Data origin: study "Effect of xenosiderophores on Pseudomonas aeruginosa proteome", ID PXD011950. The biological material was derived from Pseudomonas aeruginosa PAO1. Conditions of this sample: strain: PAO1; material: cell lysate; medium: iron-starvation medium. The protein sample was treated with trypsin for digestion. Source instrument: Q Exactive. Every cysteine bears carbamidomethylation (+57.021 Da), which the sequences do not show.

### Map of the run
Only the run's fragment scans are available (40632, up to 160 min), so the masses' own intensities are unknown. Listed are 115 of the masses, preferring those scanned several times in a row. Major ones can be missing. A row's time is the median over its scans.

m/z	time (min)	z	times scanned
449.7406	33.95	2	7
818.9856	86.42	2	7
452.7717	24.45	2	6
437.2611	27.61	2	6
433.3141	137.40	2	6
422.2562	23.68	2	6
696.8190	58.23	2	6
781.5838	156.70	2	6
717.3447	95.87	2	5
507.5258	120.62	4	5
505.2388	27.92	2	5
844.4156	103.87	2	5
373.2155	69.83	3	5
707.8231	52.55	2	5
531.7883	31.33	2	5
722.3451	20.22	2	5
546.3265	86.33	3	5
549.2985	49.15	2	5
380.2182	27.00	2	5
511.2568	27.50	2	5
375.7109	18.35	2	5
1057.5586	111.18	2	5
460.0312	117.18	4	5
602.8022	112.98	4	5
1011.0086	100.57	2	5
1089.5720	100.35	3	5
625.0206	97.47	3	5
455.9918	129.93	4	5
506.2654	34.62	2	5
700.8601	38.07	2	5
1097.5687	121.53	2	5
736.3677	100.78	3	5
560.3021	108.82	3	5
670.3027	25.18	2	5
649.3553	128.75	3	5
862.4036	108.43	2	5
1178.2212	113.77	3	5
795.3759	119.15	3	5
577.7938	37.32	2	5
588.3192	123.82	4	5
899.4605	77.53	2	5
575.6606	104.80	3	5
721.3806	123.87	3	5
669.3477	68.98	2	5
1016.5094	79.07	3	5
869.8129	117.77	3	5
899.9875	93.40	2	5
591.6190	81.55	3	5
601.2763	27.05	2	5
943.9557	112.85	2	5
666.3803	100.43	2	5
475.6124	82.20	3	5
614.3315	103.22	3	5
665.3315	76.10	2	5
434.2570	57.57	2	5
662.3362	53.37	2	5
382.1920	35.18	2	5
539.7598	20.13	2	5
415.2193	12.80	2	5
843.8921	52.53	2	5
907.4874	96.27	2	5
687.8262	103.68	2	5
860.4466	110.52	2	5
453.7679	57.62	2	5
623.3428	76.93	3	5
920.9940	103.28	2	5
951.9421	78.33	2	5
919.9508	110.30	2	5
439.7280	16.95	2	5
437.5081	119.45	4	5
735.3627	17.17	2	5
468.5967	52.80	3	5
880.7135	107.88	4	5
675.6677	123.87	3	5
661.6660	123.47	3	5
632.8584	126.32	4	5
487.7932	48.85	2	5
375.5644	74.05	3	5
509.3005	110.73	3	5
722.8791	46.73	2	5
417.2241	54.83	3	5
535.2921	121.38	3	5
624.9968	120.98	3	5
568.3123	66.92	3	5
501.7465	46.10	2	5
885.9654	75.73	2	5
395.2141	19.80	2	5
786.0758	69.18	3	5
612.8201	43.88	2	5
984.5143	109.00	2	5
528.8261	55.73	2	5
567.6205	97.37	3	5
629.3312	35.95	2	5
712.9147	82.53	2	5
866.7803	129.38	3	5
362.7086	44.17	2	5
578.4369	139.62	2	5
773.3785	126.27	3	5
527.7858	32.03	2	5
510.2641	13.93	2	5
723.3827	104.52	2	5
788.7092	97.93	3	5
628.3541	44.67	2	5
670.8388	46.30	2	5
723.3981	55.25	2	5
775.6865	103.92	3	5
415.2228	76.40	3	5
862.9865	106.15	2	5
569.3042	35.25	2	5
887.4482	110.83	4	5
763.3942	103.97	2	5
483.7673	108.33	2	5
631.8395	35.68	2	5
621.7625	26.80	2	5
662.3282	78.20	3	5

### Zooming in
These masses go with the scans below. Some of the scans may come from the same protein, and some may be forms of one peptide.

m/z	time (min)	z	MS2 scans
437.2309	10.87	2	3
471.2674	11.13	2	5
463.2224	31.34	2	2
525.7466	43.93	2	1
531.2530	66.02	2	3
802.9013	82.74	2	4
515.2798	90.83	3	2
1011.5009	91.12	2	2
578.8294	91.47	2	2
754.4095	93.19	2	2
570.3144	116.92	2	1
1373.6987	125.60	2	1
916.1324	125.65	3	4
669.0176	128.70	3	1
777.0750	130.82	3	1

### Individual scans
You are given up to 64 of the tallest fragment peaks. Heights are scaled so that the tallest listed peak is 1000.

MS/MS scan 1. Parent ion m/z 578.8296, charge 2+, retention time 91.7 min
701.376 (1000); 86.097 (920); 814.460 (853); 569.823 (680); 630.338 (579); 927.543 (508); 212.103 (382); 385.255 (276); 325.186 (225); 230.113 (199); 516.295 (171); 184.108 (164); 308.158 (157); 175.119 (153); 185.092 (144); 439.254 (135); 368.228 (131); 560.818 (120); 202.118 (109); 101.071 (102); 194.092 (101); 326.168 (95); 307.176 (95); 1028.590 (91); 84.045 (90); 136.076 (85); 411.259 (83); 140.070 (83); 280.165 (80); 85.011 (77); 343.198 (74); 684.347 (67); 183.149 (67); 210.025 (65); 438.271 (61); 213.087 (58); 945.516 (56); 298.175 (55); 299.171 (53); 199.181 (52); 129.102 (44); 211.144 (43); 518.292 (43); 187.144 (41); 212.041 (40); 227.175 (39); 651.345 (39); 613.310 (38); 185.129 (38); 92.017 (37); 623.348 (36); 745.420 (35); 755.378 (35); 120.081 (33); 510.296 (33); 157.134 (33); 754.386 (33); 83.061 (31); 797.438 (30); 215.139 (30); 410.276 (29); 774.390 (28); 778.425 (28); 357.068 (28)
Fragment ions: y1 +R 175.119; y3 +PL 385.255; y4 +M 516.295; y5 +N 630.338; y6 +A 701.376; y7 +L 814.460; y8 +I 927.543; y9 +T 1028.590; b2 +QT 230.113; b3 +I 343.198; y3-NH3 368.228; y5-NH3 613.310; y6-NH3 684.347; y7-NH3 797.438; b2-H2O 212.103; b2-NH3 213.087; b3-H2O 325.186; b3-NH3 326.168; b4-H2O 438.271; b4-NH3 439.254; b5-NH3 510.296; b6-H2O 623.348; b7-H2O 754.386; b7-NH3 755.378; a1 101.071; a2 202.118; parent-H2O++ 569.823; internal-LA-CO 157.134; internal-PL-CO 183.149; internal-LA 185.129; internal-TI-CO 187.144; internal-IL-CO 199.181; internal-PL 211.144; internal-TI 215.139; internal-IL 227.175; internal-LAN 299.171; Imm-Q-NH3 84.045; Imm-L/I 86.097
Match: QTILANMPLR
Confidence: firm

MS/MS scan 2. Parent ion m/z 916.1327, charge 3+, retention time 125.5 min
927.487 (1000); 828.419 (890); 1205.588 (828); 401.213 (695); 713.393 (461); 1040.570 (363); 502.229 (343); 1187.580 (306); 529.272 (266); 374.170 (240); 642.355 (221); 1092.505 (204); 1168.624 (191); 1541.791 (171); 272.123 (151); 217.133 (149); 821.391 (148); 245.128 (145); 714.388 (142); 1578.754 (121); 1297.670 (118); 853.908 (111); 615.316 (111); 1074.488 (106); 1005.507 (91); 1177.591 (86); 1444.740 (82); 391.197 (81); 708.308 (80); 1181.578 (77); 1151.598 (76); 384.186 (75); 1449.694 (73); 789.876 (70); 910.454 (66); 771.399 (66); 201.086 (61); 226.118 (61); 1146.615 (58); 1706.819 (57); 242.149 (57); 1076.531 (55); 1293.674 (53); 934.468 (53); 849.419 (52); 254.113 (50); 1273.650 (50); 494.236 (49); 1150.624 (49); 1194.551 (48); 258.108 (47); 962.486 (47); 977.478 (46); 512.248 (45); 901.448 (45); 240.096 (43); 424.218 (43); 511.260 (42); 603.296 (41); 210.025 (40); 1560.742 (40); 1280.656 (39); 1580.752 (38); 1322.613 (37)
Fragment ions: y3 +PER 401.213; y4 +Q 529.272; y5 +L 642.355; y6 +A 713.393; y7 +D 828.419; y8 +V 927.487; y9 +L 1040.570; y10 +Q 1168.624; y11 +E 1297.670; y12 +F 1444.740; y13 +P 1541.791; y13++ 771.399; y23++ 1273.650; b2 +EA 201.086; b3 +A 272.123; b9 849.419; b10 +Q 977.478; b11 +D 1092.505; b12 +L 1205.588; b12++ 603.296; b15 +PFE 1578.754; b15++ 789.876; b16 +Q 1706.819; b16++ 853.908; b17++ +L 910.454; y3-NH3 384.186; y4-H2O 511.260; y4-NH3 512.248; y10-H2O 1150.624; y10-NH3 1151.598; y11-NH3 1280.656; b3-H2O 254.113; b5-H2O 424.218; b11-H2O 1074.488; b12-H2O 1187.580; b15-H2O 1560.742; b17-H2O++ 901.448; a12 1177.591; internal-PF-CO 217.133; internal-QP 226.118; internal-EQ-H2O 240.096; internal-QL 242.149; internal-PF 245.128; internal-EQ 258.108; internal-PFE 374.170; internal-HQDL 494.236; internal-PFEQ 502.229; internal-PFEQL 615.316
Match: EAALGAQAHQDLPFEQLVDALQPER
Confidence: firm

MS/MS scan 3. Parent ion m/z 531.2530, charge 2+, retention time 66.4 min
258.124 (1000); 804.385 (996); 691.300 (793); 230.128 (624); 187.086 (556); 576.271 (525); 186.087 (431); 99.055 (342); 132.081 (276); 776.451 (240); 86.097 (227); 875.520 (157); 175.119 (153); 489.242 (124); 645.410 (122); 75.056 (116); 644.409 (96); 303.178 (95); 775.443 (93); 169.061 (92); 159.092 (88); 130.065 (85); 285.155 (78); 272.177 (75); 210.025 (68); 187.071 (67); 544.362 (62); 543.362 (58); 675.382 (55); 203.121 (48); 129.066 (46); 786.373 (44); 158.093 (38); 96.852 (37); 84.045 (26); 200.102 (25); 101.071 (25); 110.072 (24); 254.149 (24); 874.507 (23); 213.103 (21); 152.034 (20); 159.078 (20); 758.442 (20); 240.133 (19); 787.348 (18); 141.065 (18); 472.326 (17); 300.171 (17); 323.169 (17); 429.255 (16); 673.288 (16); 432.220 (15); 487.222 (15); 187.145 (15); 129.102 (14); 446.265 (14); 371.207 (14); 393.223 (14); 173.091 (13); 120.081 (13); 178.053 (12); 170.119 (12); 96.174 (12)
Fragment ions: y1 +R 175.119; y3 +GA 303.178; y4 +E 432.220; y5 +G 489.242; y6 +S 576.271; y7 +D 691.300; y8 +L 804.385; b2 +AW 258.124; b3 +L 371.207; y1-NH3 158.093; y7-H2O 673.288; y8-H2O 786.373; y9-NH3++ 487.222; a2 230.128; internal-GA-CO 101.071; internal-GA 129.066; internal-GE-CO 159.078; internal-GE-H2O 169.061; internal-GE 187.071; internal-WL-CO 272.177; internal-WL 300.171; Imm-E-H2O 84.045; Imm-L/I 86.097; Imm-W 159.092
Match: AWLDSGEGAR
Confidence: firm

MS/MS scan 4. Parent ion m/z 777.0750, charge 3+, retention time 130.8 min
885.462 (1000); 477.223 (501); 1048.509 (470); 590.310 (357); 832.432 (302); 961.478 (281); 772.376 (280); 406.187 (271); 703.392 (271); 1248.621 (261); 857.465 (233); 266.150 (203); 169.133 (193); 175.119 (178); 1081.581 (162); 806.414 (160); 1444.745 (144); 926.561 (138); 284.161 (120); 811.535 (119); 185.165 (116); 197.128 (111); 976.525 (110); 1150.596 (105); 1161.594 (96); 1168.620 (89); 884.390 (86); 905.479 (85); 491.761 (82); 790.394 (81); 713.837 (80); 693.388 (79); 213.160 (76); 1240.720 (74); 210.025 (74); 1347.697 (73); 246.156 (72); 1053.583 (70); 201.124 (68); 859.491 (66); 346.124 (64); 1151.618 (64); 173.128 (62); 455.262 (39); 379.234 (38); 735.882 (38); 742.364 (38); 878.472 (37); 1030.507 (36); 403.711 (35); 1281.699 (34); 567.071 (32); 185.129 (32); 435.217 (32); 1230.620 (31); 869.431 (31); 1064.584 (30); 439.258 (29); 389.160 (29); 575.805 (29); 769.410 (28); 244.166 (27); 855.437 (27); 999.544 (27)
Fragment ions: y1 +R 175.119; y2 +A 246.156; y3 +C 406.187; y4 +A 477.223; y5 +L 590.310; y6 +L 703.392; y7 +E 832.432; y8 +E 961.478; y9 +S 1048.509; y10 +L 1161.594; y11 +S 1248.621; y12 +V 1347.697; y13 +P 1444.745; b7 772.376; b8 +L 885.462; b9++ +P 491.761; b10 +V 1081.581; b11 +S 1168.620; b12 +L 1281.699; y3-NH3 389.160; y9-H2O 1030.507; y11-H2O 1230.620; b11-H2O 1150.596; b11-H2O++ 575.805; a8 857.465; a10 1053.583; internal-PV-CO 169.133; internal-SL-CO 173.128; internal-AL 185.129; internal-PV 197.128; internal-SL 201.124; internal-PVS-H2O 266.150; internal-PVS 284.161; internal-SEE 346.124
Match: GQRLDMALPVSLSEELLACAR
Confidence: firm
Probable second peptide in the scan: GHILEGQAVALSNIDPVIELIK [z=3] - b8 806.414; y7 811.535; b9 905.479; y8 926.561; b10 976.525; y11 1240.720

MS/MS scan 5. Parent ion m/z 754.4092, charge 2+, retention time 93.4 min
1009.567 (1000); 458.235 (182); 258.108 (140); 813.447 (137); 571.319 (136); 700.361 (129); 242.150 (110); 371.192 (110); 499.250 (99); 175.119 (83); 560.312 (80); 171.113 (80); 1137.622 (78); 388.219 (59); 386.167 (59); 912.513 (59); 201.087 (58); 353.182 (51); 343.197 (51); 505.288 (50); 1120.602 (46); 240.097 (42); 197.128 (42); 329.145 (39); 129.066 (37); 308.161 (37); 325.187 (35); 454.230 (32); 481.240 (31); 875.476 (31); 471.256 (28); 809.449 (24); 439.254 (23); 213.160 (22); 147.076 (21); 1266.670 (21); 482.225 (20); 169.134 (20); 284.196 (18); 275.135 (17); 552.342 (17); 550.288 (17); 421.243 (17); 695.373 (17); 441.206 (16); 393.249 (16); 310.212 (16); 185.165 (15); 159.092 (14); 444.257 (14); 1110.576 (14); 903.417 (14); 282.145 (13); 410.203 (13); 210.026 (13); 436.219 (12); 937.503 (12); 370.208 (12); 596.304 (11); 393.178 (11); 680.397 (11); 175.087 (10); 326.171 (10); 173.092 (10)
Fragment ions: y1 +R 175.119; y4 +PAD 458.235; y5 +L 571.319; y6 +E 700.361; y7 +L 813.447; y8 +V 912.513; y9 +P 1009.567; y9++ 505.288; y10 +Q 1137.622; y11 +E 1266.670; b2 +LG 171.113; b3 +A 242.150; b4 +E 371.192; b5 +Q 499.250; b6 +P 596.304; b7 +V 695.373; b9 +LE 937.503; y4-NH3 441.206; y10-NH3 1120.602; y10-H2O++ 560.312; b4-H2O 353.182; b5-H2O 481.240; b5-NH3 482.225; a4 343.197; a5 471.256; internal-GA 129.066; internal-PV-CO 169.134; internal-AE-CO 173.092; internal-VL-CO 185.165; internal-PV 197.128; internal-AE 201.087; internal-VL 213.160; internal-EQ-H2O 240.097; internal-EQ 258.108; internal-PVL 310.212; internal-QPV 325.187; internal-AEQ 329.145; internal-GAEQ 386.167; internal-PVLE 439.254; internal-EQPV 454.230; internal-PVLEL 552.342
Match: LGAEQPVLELPADR
Confidence: firm

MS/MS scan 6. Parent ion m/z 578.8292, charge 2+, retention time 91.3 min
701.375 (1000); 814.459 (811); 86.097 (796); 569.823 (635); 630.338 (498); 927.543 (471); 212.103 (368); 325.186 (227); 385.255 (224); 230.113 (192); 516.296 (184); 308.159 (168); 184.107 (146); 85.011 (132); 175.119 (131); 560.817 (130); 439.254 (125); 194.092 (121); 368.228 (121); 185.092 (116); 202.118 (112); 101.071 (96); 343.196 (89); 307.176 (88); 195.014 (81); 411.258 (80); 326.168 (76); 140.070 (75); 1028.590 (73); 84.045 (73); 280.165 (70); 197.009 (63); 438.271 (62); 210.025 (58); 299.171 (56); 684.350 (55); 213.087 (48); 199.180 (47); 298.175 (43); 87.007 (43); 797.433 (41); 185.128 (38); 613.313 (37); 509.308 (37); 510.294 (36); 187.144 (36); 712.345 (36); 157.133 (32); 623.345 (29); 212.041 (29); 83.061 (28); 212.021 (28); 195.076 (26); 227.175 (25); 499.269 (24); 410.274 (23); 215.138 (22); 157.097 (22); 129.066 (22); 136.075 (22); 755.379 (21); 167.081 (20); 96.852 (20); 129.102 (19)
Same precursor as scan 1 and at about the same time. Shared peaks include scan 1's y1, y3, y4, y5, y6, y7, y8 and y9.
Fragment ions: y1 +R 175.119; y3 +PL 385.255; y4 +M 516.296; y5 +N 630.338; y6 +A 701.375; y7 +L 814.459; y8 +I 927.543; y9 +T 1028.590; b2 +QT 230.113; b3 +I 343.196; y3-NH3 368.228; y4-NH3 499.269; y5-NH3 613.313; y6-NH3 684.350; y7-NH3 797.433; b2-H2O 212.103; b2-NH3 213.087; b3-H2O 325.186; b3-NH3 326.168; b4-H2O 438.271; b4-NH3 439.254; b5-H2O 509.308; b5-NH3 510.294; b6-H2O 623.345; b7-NH3 755.379; a1 101.071; a2 202.118; parent-H2O++ 569.823; internal-LA-CO 157.133; internal-LA 185.128; internal-TI-CO 187.144; internal-IL-CO 199.180; internal-TI 215.138; internal-IL 227.175; internal-LAN 299.171; Imm-Q-NH3 84.045; Imm-L/I 86.097
Match: QTILANMPLR
Confidence: firm

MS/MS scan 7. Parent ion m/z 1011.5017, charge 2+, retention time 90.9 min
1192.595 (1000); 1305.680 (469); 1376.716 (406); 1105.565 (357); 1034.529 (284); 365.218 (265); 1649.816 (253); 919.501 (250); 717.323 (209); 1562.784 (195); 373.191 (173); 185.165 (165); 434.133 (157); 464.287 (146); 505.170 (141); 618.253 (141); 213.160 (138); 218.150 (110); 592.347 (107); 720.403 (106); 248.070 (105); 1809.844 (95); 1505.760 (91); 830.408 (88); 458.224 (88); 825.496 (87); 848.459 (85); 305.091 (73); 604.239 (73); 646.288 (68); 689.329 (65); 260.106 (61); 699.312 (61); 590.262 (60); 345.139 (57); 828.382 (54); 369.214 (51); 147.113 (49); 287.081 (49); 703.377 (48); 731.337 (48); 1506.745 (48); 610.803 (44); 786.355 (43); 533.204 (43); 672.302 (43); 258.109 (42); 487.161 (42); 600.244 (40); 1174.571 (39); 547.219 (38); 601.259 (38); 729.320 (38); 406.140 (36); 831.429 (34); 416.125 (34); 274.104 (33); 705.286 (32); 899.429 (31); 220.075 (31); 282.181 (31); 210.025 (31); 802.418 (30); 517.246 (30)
Fragment ions: y1 +K 147.113; y2 +A 218.150; y3 +F 365.218; y4 +V 464.287; y5 +Q 592.347; y6 +Q 720.403; y7 +Q 848.459; y8 +A 919.501; y9 +D 1034.529; y10 +A 1105.565; y11 +S 1192.595; y12 +L 1305.680; y13 +A 1376.716; y14 +E 1505.760; y15 +G 1562.784; y16 +S 1649.816; y17 +C 1809.844; b2 +IV 213.160; b3 +C 373.191; b5 +SG 517.246; b6 +E 646.288; b7 +A 717.323; b8 +L 830.408; y6-NH3 703.377; y7-NH3 831.429; b7-H2O 699.312; b9-H2O 899.429; a2 185.165; a7 689.329; a8 802.418; internal-CS-CO 220.075; internal-CS 248.070; internal-GEA 258.109; internal-VC 260.106; internal-SGE 274.104; internal-CSG-H2O 287.081; internal-CSG 305.091; internal-SGEA 345.139; internal-CSGE 434.133
Match: IVCSGEALSADAQQQVFAK
Confidence: firm

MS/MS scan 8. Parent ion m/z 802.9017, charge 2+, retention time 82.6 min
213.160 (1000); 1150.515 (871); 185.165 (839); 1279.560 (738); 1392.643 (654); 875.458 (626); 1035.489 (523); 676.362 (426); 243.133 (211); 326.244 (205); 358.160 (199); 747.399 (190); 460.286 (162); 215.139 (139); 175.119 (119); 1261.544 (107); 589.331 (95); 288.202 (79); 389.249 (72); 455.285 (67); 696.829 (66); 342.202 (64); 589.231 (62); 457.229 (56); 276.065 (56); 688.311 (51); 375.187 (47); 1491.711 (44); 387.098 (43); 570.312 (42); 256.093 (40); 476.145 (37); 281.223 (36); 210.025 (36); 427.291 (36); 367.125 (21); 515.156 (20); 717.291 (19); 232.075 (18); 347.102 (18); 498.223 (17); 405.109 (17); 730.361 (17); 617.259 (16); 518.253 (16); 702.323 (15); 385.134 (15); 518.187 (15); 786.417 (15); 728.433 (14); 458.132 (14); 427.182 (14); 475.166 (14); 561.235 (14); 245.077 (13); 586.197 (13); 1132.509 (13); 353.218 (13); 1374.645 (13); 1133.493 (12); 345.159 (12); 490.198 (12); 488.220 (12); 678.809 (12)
Fragment ions: y1 +R 175.119; y2 +L 288.202; y3 +T 389.249; y4 +A 460.286; y5 +E 589.331; y6 +S 676.362; y7 +A 747.399; y9 +AG 875.458; y10 +C 1035.489; y10++ 518.253; y11 +D 1150.515; y12 +E 1279.560; y13 +L 1392.643; y13++ 696.829; y14 +V 1491.711; b2 +IV 213.160; b3 +L 326.244; b4 +E 455.285; b5 +D 570.312; y8-H2O 786.417; y11-H2O 1132.509; y11-NH3 1133.493; y12-H2O 1261.544; y13-NH3++ 688.311; a2 185.165; a4 427.291; internal-TL 215.139; internal-CA 232.075; internal-LE 243.133; internal-ED 245.077; internal-DC 276.065; internal-VLE 342.202; internal-DCA 347.102; internal-LED 358.160; internal-EDC-H2O 387.098; internal-EDC 405.109; internal-VLED 457.229; internal-EDCA 476.145; internal-LEDC 518.187
Match: IVLEDCAGASEATLR
Confidence: firm

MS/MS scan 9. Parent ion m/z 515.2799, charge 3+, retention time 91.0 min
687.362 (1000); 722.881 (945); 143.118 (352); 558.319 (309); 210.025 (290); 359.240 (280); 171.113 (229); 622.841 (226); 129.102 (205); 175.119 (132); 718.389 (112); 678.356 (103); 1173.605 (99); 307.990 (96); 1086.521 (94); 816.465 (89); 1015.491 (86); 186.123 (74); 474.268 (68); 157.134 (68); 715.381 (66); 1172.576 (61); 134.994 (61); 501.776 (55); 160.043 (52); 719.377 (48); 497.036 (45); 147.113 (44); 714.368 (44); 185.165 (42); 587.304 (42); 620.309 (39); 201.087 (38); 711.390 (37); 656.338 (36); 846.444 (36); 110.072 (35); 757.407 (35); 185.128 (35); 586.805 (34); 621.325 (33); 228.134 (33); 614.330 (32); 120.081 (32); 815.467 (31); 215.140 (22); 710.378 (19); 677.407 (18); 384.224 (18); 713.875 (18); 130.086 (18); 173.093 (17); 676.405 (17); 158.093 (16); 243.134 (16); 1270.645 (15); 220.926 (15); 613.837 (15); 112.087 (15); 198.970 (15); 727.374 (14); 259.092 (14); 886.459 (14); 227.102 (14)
Fragment ions: y1 +R 175.119; y3 +LA 359.240; y4 +D 474.268; y6 +PF 718.389; y7 +Q 846.444; y8++ +R 501.776; y9++ +I 558.319; y10++ +E 622.841; y11++ +E 687.362; y12++ +A 722.881; b2 +VA 171.113; y1-NH3 158.093; y10-H2O++ 613.837; y10-NH3++ 614.330; y11-H2O++ 678.356; y12-H2O++ 713.875; y12-NH3++ 714.368; a2 143.118; internal-LA-CO 157.134; internal-AE-CO 173.093; internal-LA 185.128; internal-AE 201.087; internal-EI-CO 215.140; internal-EI 243.134; internal-EE 259.092; Imm-R-NH3 112.087; Imm-F 120.081
Match: VAEEIRQPFDLAR
Confidence: firm

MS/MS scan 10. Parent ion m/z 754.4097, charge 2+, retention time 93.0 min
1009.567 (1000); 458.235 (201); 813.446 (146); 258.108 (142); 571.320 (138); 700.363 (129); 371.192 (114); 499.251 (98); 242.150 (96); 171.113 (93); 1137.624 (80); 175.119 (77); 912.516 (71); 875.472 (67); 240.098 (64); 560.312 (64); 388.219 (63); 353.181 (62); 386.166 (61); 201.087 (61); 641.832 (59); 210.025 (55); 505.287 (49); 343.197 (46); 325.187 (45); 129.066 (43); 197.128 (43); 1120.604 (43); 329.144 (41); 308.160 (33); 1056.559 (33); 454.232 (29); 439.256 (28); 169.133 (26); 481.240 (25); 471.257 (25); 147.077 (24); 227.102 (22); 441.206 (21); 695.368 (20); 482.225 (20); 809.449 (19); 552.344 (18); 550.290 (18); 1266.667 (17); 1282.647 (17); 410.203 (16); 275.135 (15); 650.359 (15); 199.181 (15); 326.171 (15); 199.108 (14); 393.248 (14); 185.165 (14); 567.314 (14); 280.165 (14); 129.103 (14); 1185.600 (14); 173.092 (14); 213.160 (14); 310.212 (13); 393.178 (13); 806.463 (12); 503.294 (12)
The same precursor as scan 5 and at about the same time. Shared peaks include scan 5's y5, y6, y7, y8, y9, y9++, y10 and y11.
Fragment ions: y1 +R 175.119; y4 +PAD 458.235; y5 +L 571.320; y6 +E 700.363; y7 +L 813.446; y8 +V 912.516; y9 +P 1009.567; y9++ 505.287; y10 +Q 1137.624; y11 +E 1266.667; b2 +LG 171.113; b3 +A 242.150; b4 +E 371.192; b5 +Q 499.251; b7 +PV 695.368; y4-NH3 441.206; y10-NH3 1120.604; y10-H2O++ 560.312; b4-H2O 353.181; b5-H2O 481.240; b5-NH3 482.225; a4 343.197; a5 471.257; internal-GA 129.066; internal-PV-CO 169.133; internal-AE-CO 173.092; internal-VL-CO 185.165; internal-PV 197.128; internal-AE 201.087; internal-VL 213.160; internal-EQ-H2O 240.098; internal-EQ 258.108; internal-PVL 310.212; internal-QPV 325.187; internal-AEQ 329.144; internal-GAEQ 386.166; internal-PVLE 439.256; internal-EQPV 454.232
Match: LGAEQPVLELPADR
Confidence: firm
Probable second peptide in the scan: LLPESYSGTLITSK [z=2] - y8 806.463; y10 1056.559; y11 1185.600; y12 1282.647

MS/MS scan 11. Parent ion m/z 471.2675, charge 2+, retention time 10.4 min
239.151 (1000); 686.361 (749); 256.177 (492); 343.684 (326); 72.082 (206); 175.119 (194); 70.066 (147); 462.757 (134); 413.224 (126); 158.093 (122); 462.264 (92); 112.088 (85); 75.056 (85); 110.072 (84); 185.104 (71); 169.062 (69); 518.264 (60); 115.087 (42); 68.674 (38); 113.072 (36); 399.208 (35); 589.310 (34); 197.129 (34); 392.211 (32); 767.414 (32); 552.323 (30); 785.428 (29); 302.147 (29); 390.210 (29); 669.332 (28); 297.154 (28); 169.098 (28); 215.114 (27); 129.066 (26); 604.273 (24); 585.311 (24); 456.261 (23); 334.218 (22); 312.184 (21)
Fragment ions: y1 +R 175.119; y4 +ASG 390.210; y5 +Q 518.264; y6 +A 589.310; y7 +P 686.361; y7++ 343.684; b2 +VR 256.177; b5 +PAQ 552.323; b6++ +A 312.184; b8 +SG 767.414; y1-NH3 158.093; y2-NH3 215.114; y3-NH3 302.147; y7-NH3 669.332; y8-NH3++ 413.224; b2-NH3 239.151; parent-H2O++ 462.264; parent-NH3++ 462.757; internal-PA 169.098; internal-PAQ 297.154; Imm-P 70.066; Imm-V 72.082; Imm-R-NH3 112.088
Match: VRPAQASGR
Confidence: firm

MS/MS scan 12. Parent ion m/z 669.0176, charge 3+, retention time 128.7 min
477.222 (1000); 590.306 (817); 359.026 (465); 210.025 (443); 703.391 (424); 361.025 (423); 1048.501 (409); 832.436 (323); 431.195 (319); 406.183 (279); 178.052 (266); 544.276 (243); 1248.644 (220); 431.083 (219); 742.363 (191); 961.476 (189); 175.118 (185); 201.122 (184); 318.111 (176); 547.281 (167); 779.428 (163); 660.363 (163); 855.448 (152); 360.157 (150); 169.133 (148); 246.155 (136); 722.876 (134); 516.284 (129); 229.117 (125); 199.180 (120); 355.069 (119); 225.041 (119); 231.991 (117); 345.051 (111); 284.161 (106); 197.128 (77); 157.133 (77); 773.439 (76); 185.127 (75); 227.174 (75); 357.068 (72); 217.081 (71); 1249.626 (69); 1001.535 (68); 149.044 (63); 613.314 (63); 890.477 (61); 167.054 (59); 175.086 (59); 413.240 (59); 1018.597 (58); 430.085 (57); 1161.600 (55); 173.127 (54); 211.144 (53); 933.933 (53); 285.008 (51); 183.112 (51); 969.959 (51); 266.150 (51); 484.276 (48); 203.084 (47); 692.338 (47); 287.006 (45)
Fragment ions: y1 +R 175.118; y2 +A 246.155; y3 +C 406.183; y4 +A 477.222; y5 +L 590.306; y6 +L 703.391; y7 +E 832.436; y8 +E 961.476; y9 +S 1048.501; y10 +L 1161.600; b2 +LD 229.117; b3 +M 360.157; b4 +A 431.195; b5 +L 544.276; a2 201.122; a5 516.284; internal-AL-CO 157.133; internal-AL 185.127; internal-LL-CO 199.180; internal-MA 203.084; internal-SE 217.081; internal-LL 227.174; internal-DMA 318.111; internal-LP[+15.9949]VS 413.240
Match: LDMALP[+15.9949]VSLSEELLACAR selected as M+1
Confidence: fair
Next best: LDM[+15.9949]ALPVSLSEELLACAR selected as M+1 [speculative]
The peaks do not settle the modification site.

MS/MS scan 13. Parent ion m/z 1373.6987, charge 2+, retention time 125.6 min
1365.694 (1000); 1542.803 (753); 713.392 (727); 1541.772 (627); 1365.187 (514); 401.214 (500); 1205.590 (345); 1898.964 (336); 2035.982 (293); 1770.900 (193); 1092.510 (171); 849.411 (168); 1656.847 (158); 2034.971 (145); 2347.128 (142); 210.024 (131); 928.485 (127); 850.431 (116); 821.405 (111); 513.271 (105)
The same neutral mass as scan 2, in a different charge state and at about the same time. Recurring here: that scan's b9, b11, b12, y3, y6 and y13.
Fragment ions: y3 +PER 401.214; y6 +ALQ 713.392; y13 1541.772; b6 513.271; b9 +QAH 849.411; b11 +QD 1092.510; b12 +L 1205.590; parent-NH3++ 1365.187; parent-NH3++ 13C 1365.694
Match: EAALGAQAHQDLPFEQLVDALQPER
Confidence: good

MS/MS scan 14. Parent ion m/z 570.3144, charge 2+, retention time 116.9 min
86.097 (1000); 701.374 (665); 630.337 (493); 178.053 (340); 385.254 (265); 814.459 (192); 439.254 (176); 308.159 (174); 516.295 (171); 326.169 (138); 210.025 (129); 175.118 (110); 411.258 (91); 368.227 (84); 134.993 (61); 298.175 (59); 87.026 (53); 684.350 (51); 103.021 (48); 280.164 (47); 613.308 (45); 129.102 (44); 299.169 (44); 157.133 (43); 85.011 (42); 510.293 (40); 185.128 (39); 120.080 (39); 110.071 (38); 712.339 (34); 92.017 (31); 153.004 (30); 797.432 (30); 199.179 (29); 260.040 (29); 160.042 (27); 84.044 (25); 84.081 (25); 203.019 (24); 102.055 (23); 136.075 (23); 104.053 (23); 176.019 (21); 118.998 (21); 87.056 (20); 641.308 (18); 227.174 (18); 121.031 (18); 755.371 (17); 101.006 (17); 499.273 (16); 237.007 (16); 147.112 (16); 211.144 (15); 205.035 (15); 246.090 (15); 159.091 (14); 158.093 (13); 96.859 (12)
Relative to scan 6, this peptide measures about 17.03 Da lighter. Recurring here: that scan's y1, y3, y4, y5, y6 and y7. Shifted by that mass: that scan's b3 to 326.169.
Fragment ions: y1 +R 175.118; y3 +PL 385.254; y4 +M 516.295; y5 +N 630.337; y6 +A 701.374; y7 +L 814.459; b3 +[-17.0265]-QTI 326.169; b4 +L 439.254; b5 +A 510.293; b7 +NM 755.371; y1-NH3 158.093; y3-NH3 368.227; y4-NH3 499.273; y5-NH3 613.308; y6-NH3 684.350; y7-NH3 797.432; b3-H2O 308.159; a1 84.044; a3 298.175; a4 411.258; internal-LA-CO 157.133; internal-LA 185.128; internal-IL-CO 199.179; internal-PL 211.144; internal-IL 227.174; internal-NM 246.090; internal-LAN 299.169; Imm-L/I 86.097; Imm-N 87.056; Imm-M 104.053
Match: [-17.0265]-QTILANMPLR
Confidence: firm

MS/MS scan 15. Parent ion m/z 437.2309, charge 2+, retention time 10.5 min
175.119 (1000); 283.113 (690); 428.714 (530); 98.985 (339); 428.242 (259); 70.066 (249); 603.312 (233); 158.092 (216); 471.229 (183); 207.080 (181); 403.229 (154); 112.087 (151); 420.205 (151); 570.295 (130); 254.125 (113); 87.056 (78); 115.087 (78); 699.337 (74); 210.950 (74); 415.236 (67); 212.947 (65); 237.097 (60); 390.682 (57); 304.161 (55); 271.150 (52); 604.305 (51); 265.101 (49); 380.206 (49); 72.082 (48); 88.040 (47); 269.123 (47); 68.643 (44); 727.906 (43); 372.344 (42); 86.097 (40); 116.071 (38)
Fragment ions: y1 +R 175.119; y2 +E 304.161; y3 +V 403.229; y5 +AE 603.312; y6++ +R 380.206; b2 +NR 271.150; b4 +AE 471.229; b5 +V 570.295; b6 +E 699.337; y1-NH3 158.092; b2-NH3 254.125; a1 87.056; parent-NH3++ 428.714; Imm-V 72.082; Imm-R-NH3 112.087
Match: NRAEVER
Confidence: firm

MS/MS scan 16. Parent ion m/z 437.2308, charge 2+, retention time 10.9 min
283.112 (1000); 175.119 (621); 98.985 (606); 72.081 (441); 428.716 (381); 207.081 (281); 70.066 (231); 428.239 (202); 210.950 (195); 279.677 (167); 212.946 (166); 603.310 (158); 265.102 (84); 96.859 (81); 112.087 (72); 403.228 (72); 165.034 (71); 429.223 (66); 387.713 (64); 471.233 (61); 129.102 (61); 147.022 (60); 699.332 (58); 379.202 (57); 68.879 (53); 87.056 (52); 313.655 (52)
Same precursor as scan 15 and at about the same time. The peaks in common include that scan's b4, b6, y1, y3 and y5.
Fragment ions: y1 +R 175.119; y3 +VE 403.228; y5 +AE 603.310; b4 471.233; b6 +VE 699.332; a1 87.056; parent-NH3++ 428.716; Imm-V 72.081; Imm-R-NH3 112.087
Match: NRAEVER
Confidence: fair

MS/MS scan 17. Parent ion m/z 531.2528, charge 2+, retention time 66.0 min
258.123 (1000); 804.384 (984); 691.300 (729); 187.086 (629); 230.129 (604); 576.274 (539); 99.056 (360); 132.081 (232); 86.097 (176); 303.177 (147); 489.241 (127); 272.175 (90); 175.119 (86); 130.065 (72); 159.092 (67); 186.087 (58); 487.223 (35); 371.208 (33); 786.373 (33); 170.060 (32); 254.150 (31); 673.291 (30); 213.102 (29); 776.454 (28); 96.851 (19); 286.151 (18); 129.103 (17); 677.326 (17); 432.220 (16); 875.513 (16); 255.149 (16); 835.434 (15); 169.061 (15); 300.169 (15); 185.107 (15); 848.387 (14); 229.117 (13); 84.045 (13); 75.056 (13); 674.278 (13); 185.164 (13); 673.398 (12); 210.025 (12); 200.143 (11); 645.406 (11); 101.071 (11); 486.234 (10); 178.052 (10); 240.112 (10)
The same precursor as scan 3 and at about the same time. Shared peaks include that scan's b3, y1, y3, y4, y5, y6, y7 and y8.
Fragment ions: y1 +R 175.119; y3 +GA 303.177; y4 +E 432.220; y5 +G 489.241; y6 +S 576.274; y7 +D 691.300; y8 +L 804.384; b2 +AW 258.123; b3 +L 371.208; b4 +D 486.234; y3-NH3 286.151; y7-H2O 673.291; y7-NH3 674.278; y8-H2O 786.373; y9-NH3++ 487.223; b2-H2O 240.112; a2 230.129; internal-LD 229.117; internal-WL-CO 272.175; internal-WL 300.169; Imm-E-H2O 84.045; Imm-L/I 86.097; Imm-W 159.092
Match: AWLDSGEGAR
Confidence: firm

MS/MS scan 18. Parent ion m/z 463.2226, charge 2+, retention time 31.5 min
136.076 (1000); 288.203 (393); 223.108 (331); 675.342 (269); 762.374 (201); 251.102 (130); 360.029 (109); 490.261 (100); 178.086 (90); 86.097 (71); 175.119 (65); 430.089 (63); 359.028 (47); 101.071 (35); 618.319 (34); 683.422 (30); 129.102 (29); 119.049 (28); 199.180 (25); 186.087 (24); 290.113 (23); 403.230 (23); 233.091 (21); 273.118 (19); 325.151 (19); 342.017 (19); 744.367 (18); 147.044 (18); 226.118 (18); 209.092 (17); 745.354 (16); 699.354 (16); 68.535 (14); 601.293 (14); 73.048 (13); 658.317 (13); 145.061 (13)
Fragment ions: y1 +R 175.119; y2 +I 288.203; y3 +D 403.230; y4 +S 490.261; y5 +Q 618.319; y6 +G 675.342; y7 +S 762.374; b2 +YS 251.102; y5-NH3 601.293; y6-NH3 658.317; y7-H2O 744.367; y7-NH3 745.354; b2-H2O 233.091; b3-H2O 290.113; a2 223.108; internal-SG 145.061; internal-GQ 186.087; internal-SGQ 273.118; Imm-L/I 86.097; Imm-Q 101.071; Imm-Y 136.076
Match: YSGQSDIR
Confidence: tentative
Next best: YSGQSDLR [tentative]
The sequence fits with Ile and with Leu.

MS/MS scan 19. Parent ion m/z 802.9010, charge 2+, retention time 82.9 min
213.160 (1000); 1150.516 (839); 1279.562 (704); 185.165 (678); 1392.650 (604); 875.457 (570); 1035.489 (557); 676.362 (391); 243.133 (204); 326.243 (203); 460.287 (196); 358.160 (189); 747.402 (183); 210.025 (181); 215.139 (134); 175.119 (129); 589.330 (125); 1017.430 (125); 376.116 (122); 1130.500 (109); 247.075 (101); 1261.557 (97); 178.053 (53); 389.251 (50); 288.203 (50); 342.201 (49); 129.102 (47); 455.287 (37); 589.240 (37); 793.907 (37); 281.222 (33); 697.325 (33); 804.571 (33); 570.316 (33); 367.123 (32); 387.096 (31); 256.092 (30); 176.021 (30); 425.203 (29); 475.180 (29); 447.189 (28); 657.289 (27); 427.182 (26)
Same precursor as scan 8 and at about the same time. Recurring here: that scan's y5, y6, y7, y9, y10, y11, y12 and y13.
Fragment ions: y1 +R 175.119; y2 +L 288.203; y3 +T 389.251; y4 +A 460.287; y5 +E 589.330; y6 +S 676.362; y7 +A 747.402; y9 +AG 875.457; y10 +C 1035.489; y11 +D 1150.516; y12 +E 1279.562; y13 +L 1392.650; b2 +IV 213.160; b3 +L 326.243; b4 +E 455.287; b5 +D 570.316; y12-H2O 1261.557; a2 185.165; internal-TL 215.139; internal-LE 243.133; internal-VLE 342.201; internal-LED 358.160
Match: IVLEDCAGASEATLR
Confidence: firm

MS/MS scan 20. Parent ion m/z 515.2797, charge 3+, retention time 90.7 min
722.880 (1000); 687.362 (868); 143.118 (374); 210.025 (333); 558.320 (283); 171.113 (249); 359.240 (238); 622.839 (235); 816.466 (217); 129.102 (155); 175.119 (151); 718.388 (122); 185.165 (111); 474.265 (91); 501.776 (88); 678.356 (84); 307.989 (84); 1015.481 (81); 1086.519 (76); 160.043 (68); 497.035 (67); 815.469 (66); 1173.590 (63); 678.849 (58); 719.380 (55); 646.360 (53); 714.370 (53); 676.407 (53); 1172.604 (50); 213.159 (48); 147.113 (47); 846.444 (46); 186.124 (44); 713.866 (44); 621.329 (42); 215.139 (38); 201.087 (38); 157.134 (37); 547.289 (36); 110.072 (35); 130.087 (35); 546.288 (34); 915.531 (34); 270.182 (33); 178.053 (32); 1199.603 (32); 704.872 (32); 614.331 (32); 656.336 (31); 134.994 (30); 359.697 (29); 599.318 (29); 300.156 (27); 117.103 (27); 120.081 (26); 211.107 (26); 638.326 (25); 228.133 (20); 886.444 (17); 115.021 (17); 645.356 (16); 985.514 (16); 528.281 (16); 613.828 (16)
The same precursor as scan 9 and at about the same time. The peaks in common include scan 9's y4, y6, y7, y8++, y9++, y10++, y11++ and y12++.
Fragment ions: y1 +R 175.119; y3 +LA 359.240; y4 +D 474.265; y5 +F 621.329; y6 +P 718.388; y6++ 359.697; y7 +Q 846.444; y8++ +R 501.776; y9++ +I 558.320; y10++ +E 622.839; y11++ +E 687.362; y12++ +A 722.880; b2 +VA 171.113; b3 +E 300.156; y8-NH3 985.514; y10-NH3++ 614.331; y11-H2O++ 678.356; y11-NH3++ 678.849; y12-NH3++ 714.370; a2 143.118; internal-AE 201.087; internal-EEIR 528.281; Imm-F 120.081
Match: VAEEIRQPFDLAR
Confidence: firm

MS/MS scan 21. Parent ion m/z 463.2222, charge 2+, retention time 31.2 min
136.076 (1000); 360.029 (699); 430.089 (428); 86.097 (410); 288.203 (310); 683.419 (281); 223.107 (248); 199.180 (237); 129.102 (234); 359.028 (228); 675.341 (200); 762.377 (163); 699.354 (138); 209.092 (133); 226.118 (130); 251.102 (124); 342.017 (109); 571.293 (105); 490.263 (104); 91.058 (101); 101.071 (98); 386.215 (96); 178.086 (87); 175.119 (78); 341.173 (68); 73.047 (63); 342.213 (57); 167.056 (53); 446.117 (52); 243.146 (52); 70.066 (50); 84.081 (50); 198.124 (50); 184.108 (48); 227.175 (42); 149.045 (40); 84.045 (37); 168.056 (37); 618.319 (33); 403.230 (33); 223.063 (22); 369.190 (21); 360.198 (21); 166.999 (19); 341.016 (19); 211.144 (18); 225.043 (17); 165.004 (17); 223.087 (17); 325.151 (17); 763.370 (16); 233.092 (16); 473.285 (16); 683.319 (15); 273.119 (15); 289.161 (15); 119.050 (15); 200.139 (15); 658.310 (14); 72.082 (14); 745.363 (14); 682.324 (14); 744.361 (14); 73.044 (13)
Fragment ions: y1 +R 175.119; y2 +I 288.203; y3 +D 403.230; y4 +S 490.263; y5 +Q 618.319; y6 +G 675.341; y7 +S 762.377; b2 +YS 251.102; y6-NH3 658.310; y7-H2O 744.361; b2-H2O 233.092; a2 223.107; internal-SGQ 273.119; Imm-Q-NH3 84.045; Imm-L/I 86.097; Imm-Q 101.071; Imm-Y 136.076
Match: YSGQSDIR
Confidence: tentative
Next best: YSGQSDLR [tentative]
The sequence fits with Ile and with Leu.

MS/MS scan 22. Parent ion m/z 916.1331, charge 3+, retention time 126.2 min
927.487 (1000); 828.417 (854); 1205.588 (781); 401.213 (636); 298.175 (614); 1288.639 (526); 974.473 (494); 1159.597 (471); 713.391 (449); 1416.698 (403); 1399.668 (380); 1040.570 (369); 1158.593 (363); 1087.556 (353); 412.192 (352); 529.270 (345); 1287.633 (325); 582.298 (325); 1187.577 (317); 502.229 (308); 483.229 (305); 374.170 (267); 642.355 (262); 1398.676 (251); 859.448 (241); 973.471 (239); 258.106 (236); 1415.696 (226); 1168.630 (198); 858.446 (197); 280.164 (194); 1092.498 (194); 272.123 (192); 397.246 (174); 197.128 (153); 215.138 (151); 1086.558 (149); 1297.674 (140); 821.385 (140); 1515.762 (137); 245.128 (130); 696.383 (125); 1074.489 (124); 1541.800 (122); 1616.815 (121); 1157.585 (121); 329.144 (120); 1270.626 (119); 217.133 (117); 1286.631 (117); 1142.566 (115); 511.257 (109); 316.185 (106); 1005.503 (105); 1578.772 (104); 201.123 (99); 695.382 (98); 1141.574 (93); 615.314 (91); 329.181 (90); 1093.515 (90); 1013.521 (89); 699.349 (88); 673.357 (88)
Same precursor as scan 2. Recurring here: scan 2's y5, y6, y7, y8, y9, y10, y11 and y13.
Fragment ions: y3 +PER 401.213; y4 +Q 529.270; y5 +L 642.355; y6 +A 713.391; y7 +D 828.417; y8 +V 927.487; y9 +L 1040.570; y10 +Q 1168.630; y11 +E 1297.674; y13 +PF 1541.800; b3 +EAA 272.123; b11 1092.498; b12 +L 1205.588; b24++ 1286.631; y4-H2O 511.257; y6-H2O 695.382; b11-H2O 1074.489; b12-H2O 1187.577; internal-PFE 374.170; internal-PFEQ 502.229; internal-PFEQL 615.314
Match: EAALGAQAHQDLPFEQLVDALQPER
Confidence: firm
Probable second peptide in the scan: ITTVQEAIDYIVAHQQ [z=2] - b2 215.138; b3 316.185; y3 412.192; y4 483.229; y5 582.298; y7 858.446; y8 973.471; y9 1086.558; y10 1157.585

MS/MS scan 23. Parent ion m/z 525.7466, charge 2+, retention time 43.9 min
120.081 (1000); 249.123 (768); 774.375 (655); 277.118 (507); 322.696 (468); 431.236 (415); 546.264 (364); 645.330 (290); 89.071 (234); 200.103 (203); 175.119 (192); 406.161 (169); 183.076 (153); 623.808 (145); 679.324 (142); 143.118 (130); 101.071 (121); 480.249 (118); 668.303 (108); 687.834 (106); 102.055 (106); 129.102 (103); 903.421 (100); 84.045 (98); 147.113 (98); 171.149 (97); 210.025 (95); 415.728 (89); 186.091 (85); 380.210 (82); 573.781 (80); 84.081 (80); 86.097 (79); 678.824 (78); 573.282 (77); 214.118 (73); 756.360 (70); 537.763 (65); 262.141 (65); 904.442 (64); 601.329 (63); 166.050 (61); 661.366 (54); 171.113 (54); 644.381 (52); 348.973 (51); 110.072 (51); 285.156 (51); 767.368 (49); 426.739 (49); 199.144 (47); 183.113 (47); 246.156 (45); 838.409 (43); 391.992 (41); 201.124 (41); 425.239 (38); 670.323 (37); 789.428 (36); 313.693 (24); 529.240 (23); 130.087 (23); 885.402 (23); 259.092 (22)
Fragment ions: y1 +R 175.119; y2 +A 246.156; y4 +GQ 431.236; y5 +D 546.264; y6 +V 645.330; y7 +E 774.375; y8 +E 903.421; b2 +FE 277.118; b3 +E 406.161; y5-NH3 529.240; y7-H2O 756.360; y8-H2O 885.402; a2 249.123; internal-QA 200.103; internal-EE 259.092; Imm-E-H2O 84.045; Imm-Q 101.071; Imm-E 102.055; Imm-F 120.081
Match: FEEVDGQAR
Confidence: firm

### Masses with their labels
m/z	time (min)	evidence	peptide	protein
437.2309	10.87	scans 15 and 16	NRAEVER	Probable non-ribosomal peptide synthetase (Q9I179)
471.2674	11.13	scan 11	VRPAQASGR	Probable non-ribosomal peptide synthetase (Q9I179)
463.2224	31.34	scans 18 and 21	YSGQSDIR (I or L uncertain)	Probable non-ribosomal peptide synthetase (Q9I179)
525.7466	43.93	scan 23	FEEVDGQAR	Probable non-ribosomal peptide synthetase (Q9I179)
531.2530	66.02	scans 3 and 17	AWLDSGEGAR	Probable non-ribosomal peptide synthetase (Q9I179)
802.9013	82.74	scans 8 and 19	IVLEDCAGASEATLR	Probable non-ribosomal peptide synthetase (Q9I179)
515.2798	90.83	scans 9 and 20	VAEEIRQPFDLAR	Probable non-ribosomal peptide synthetase (Q9I179)
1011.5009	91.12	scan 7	IVCSGEALSADAQQQVFAK	Probable non-ribosomal peptide synthetase (Q9I179)
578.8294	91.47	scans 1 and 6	QTILANMPLR	Probable non-ribosomal peptide synthetase (Q9I179)
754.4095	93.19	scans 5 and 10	LGAEQPVLELPADR	Probable non-ribosomal peptide synthetase (Q9I179)
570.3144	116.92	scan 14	[-17.0265]-QTILANMPLR	Probable non-ribosomal peptide synthetase (Q9I179)
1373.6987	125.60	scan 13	EAALGAQAHQDLPFEQLVDALQPER	Probable non-ribosomal peptide synthetase (Q9I179)
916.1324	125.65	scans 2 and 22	EAALGAQAHQDLPFEQLVDALQPER	Probable non-ribosomal peptide synthetase (Q9I179)
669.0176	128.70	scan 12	LDMALP[+15.9949]VSLSEELLACAR selected as M+1 (site uncertain)	Probable non-ribosomal peptide synthetase (Q9I179)
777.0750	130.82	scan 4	GQRLDMALPVSLSEELLACAR	Probable non-ribosomal peptide synthetase (Q9I179)

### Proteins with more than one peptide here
- Scans 1, 2, 3, 4, 5, 6, 7, 8, 9, 10, 11, 12, 13, 14, 15, 17, 18, 19, 20, 21, 22 and 23: 13 peptides of Probable non-ribosomal peptide synthetase (PA2402, Q9I179). These scans cover residues 2641-2674, 2677-2689, 2759-2768, 2777-2820, 2841-2848, 2857-2863, 2893-2917 and 3300-3318 of its 5149 residues. Scan 16 may belong here too.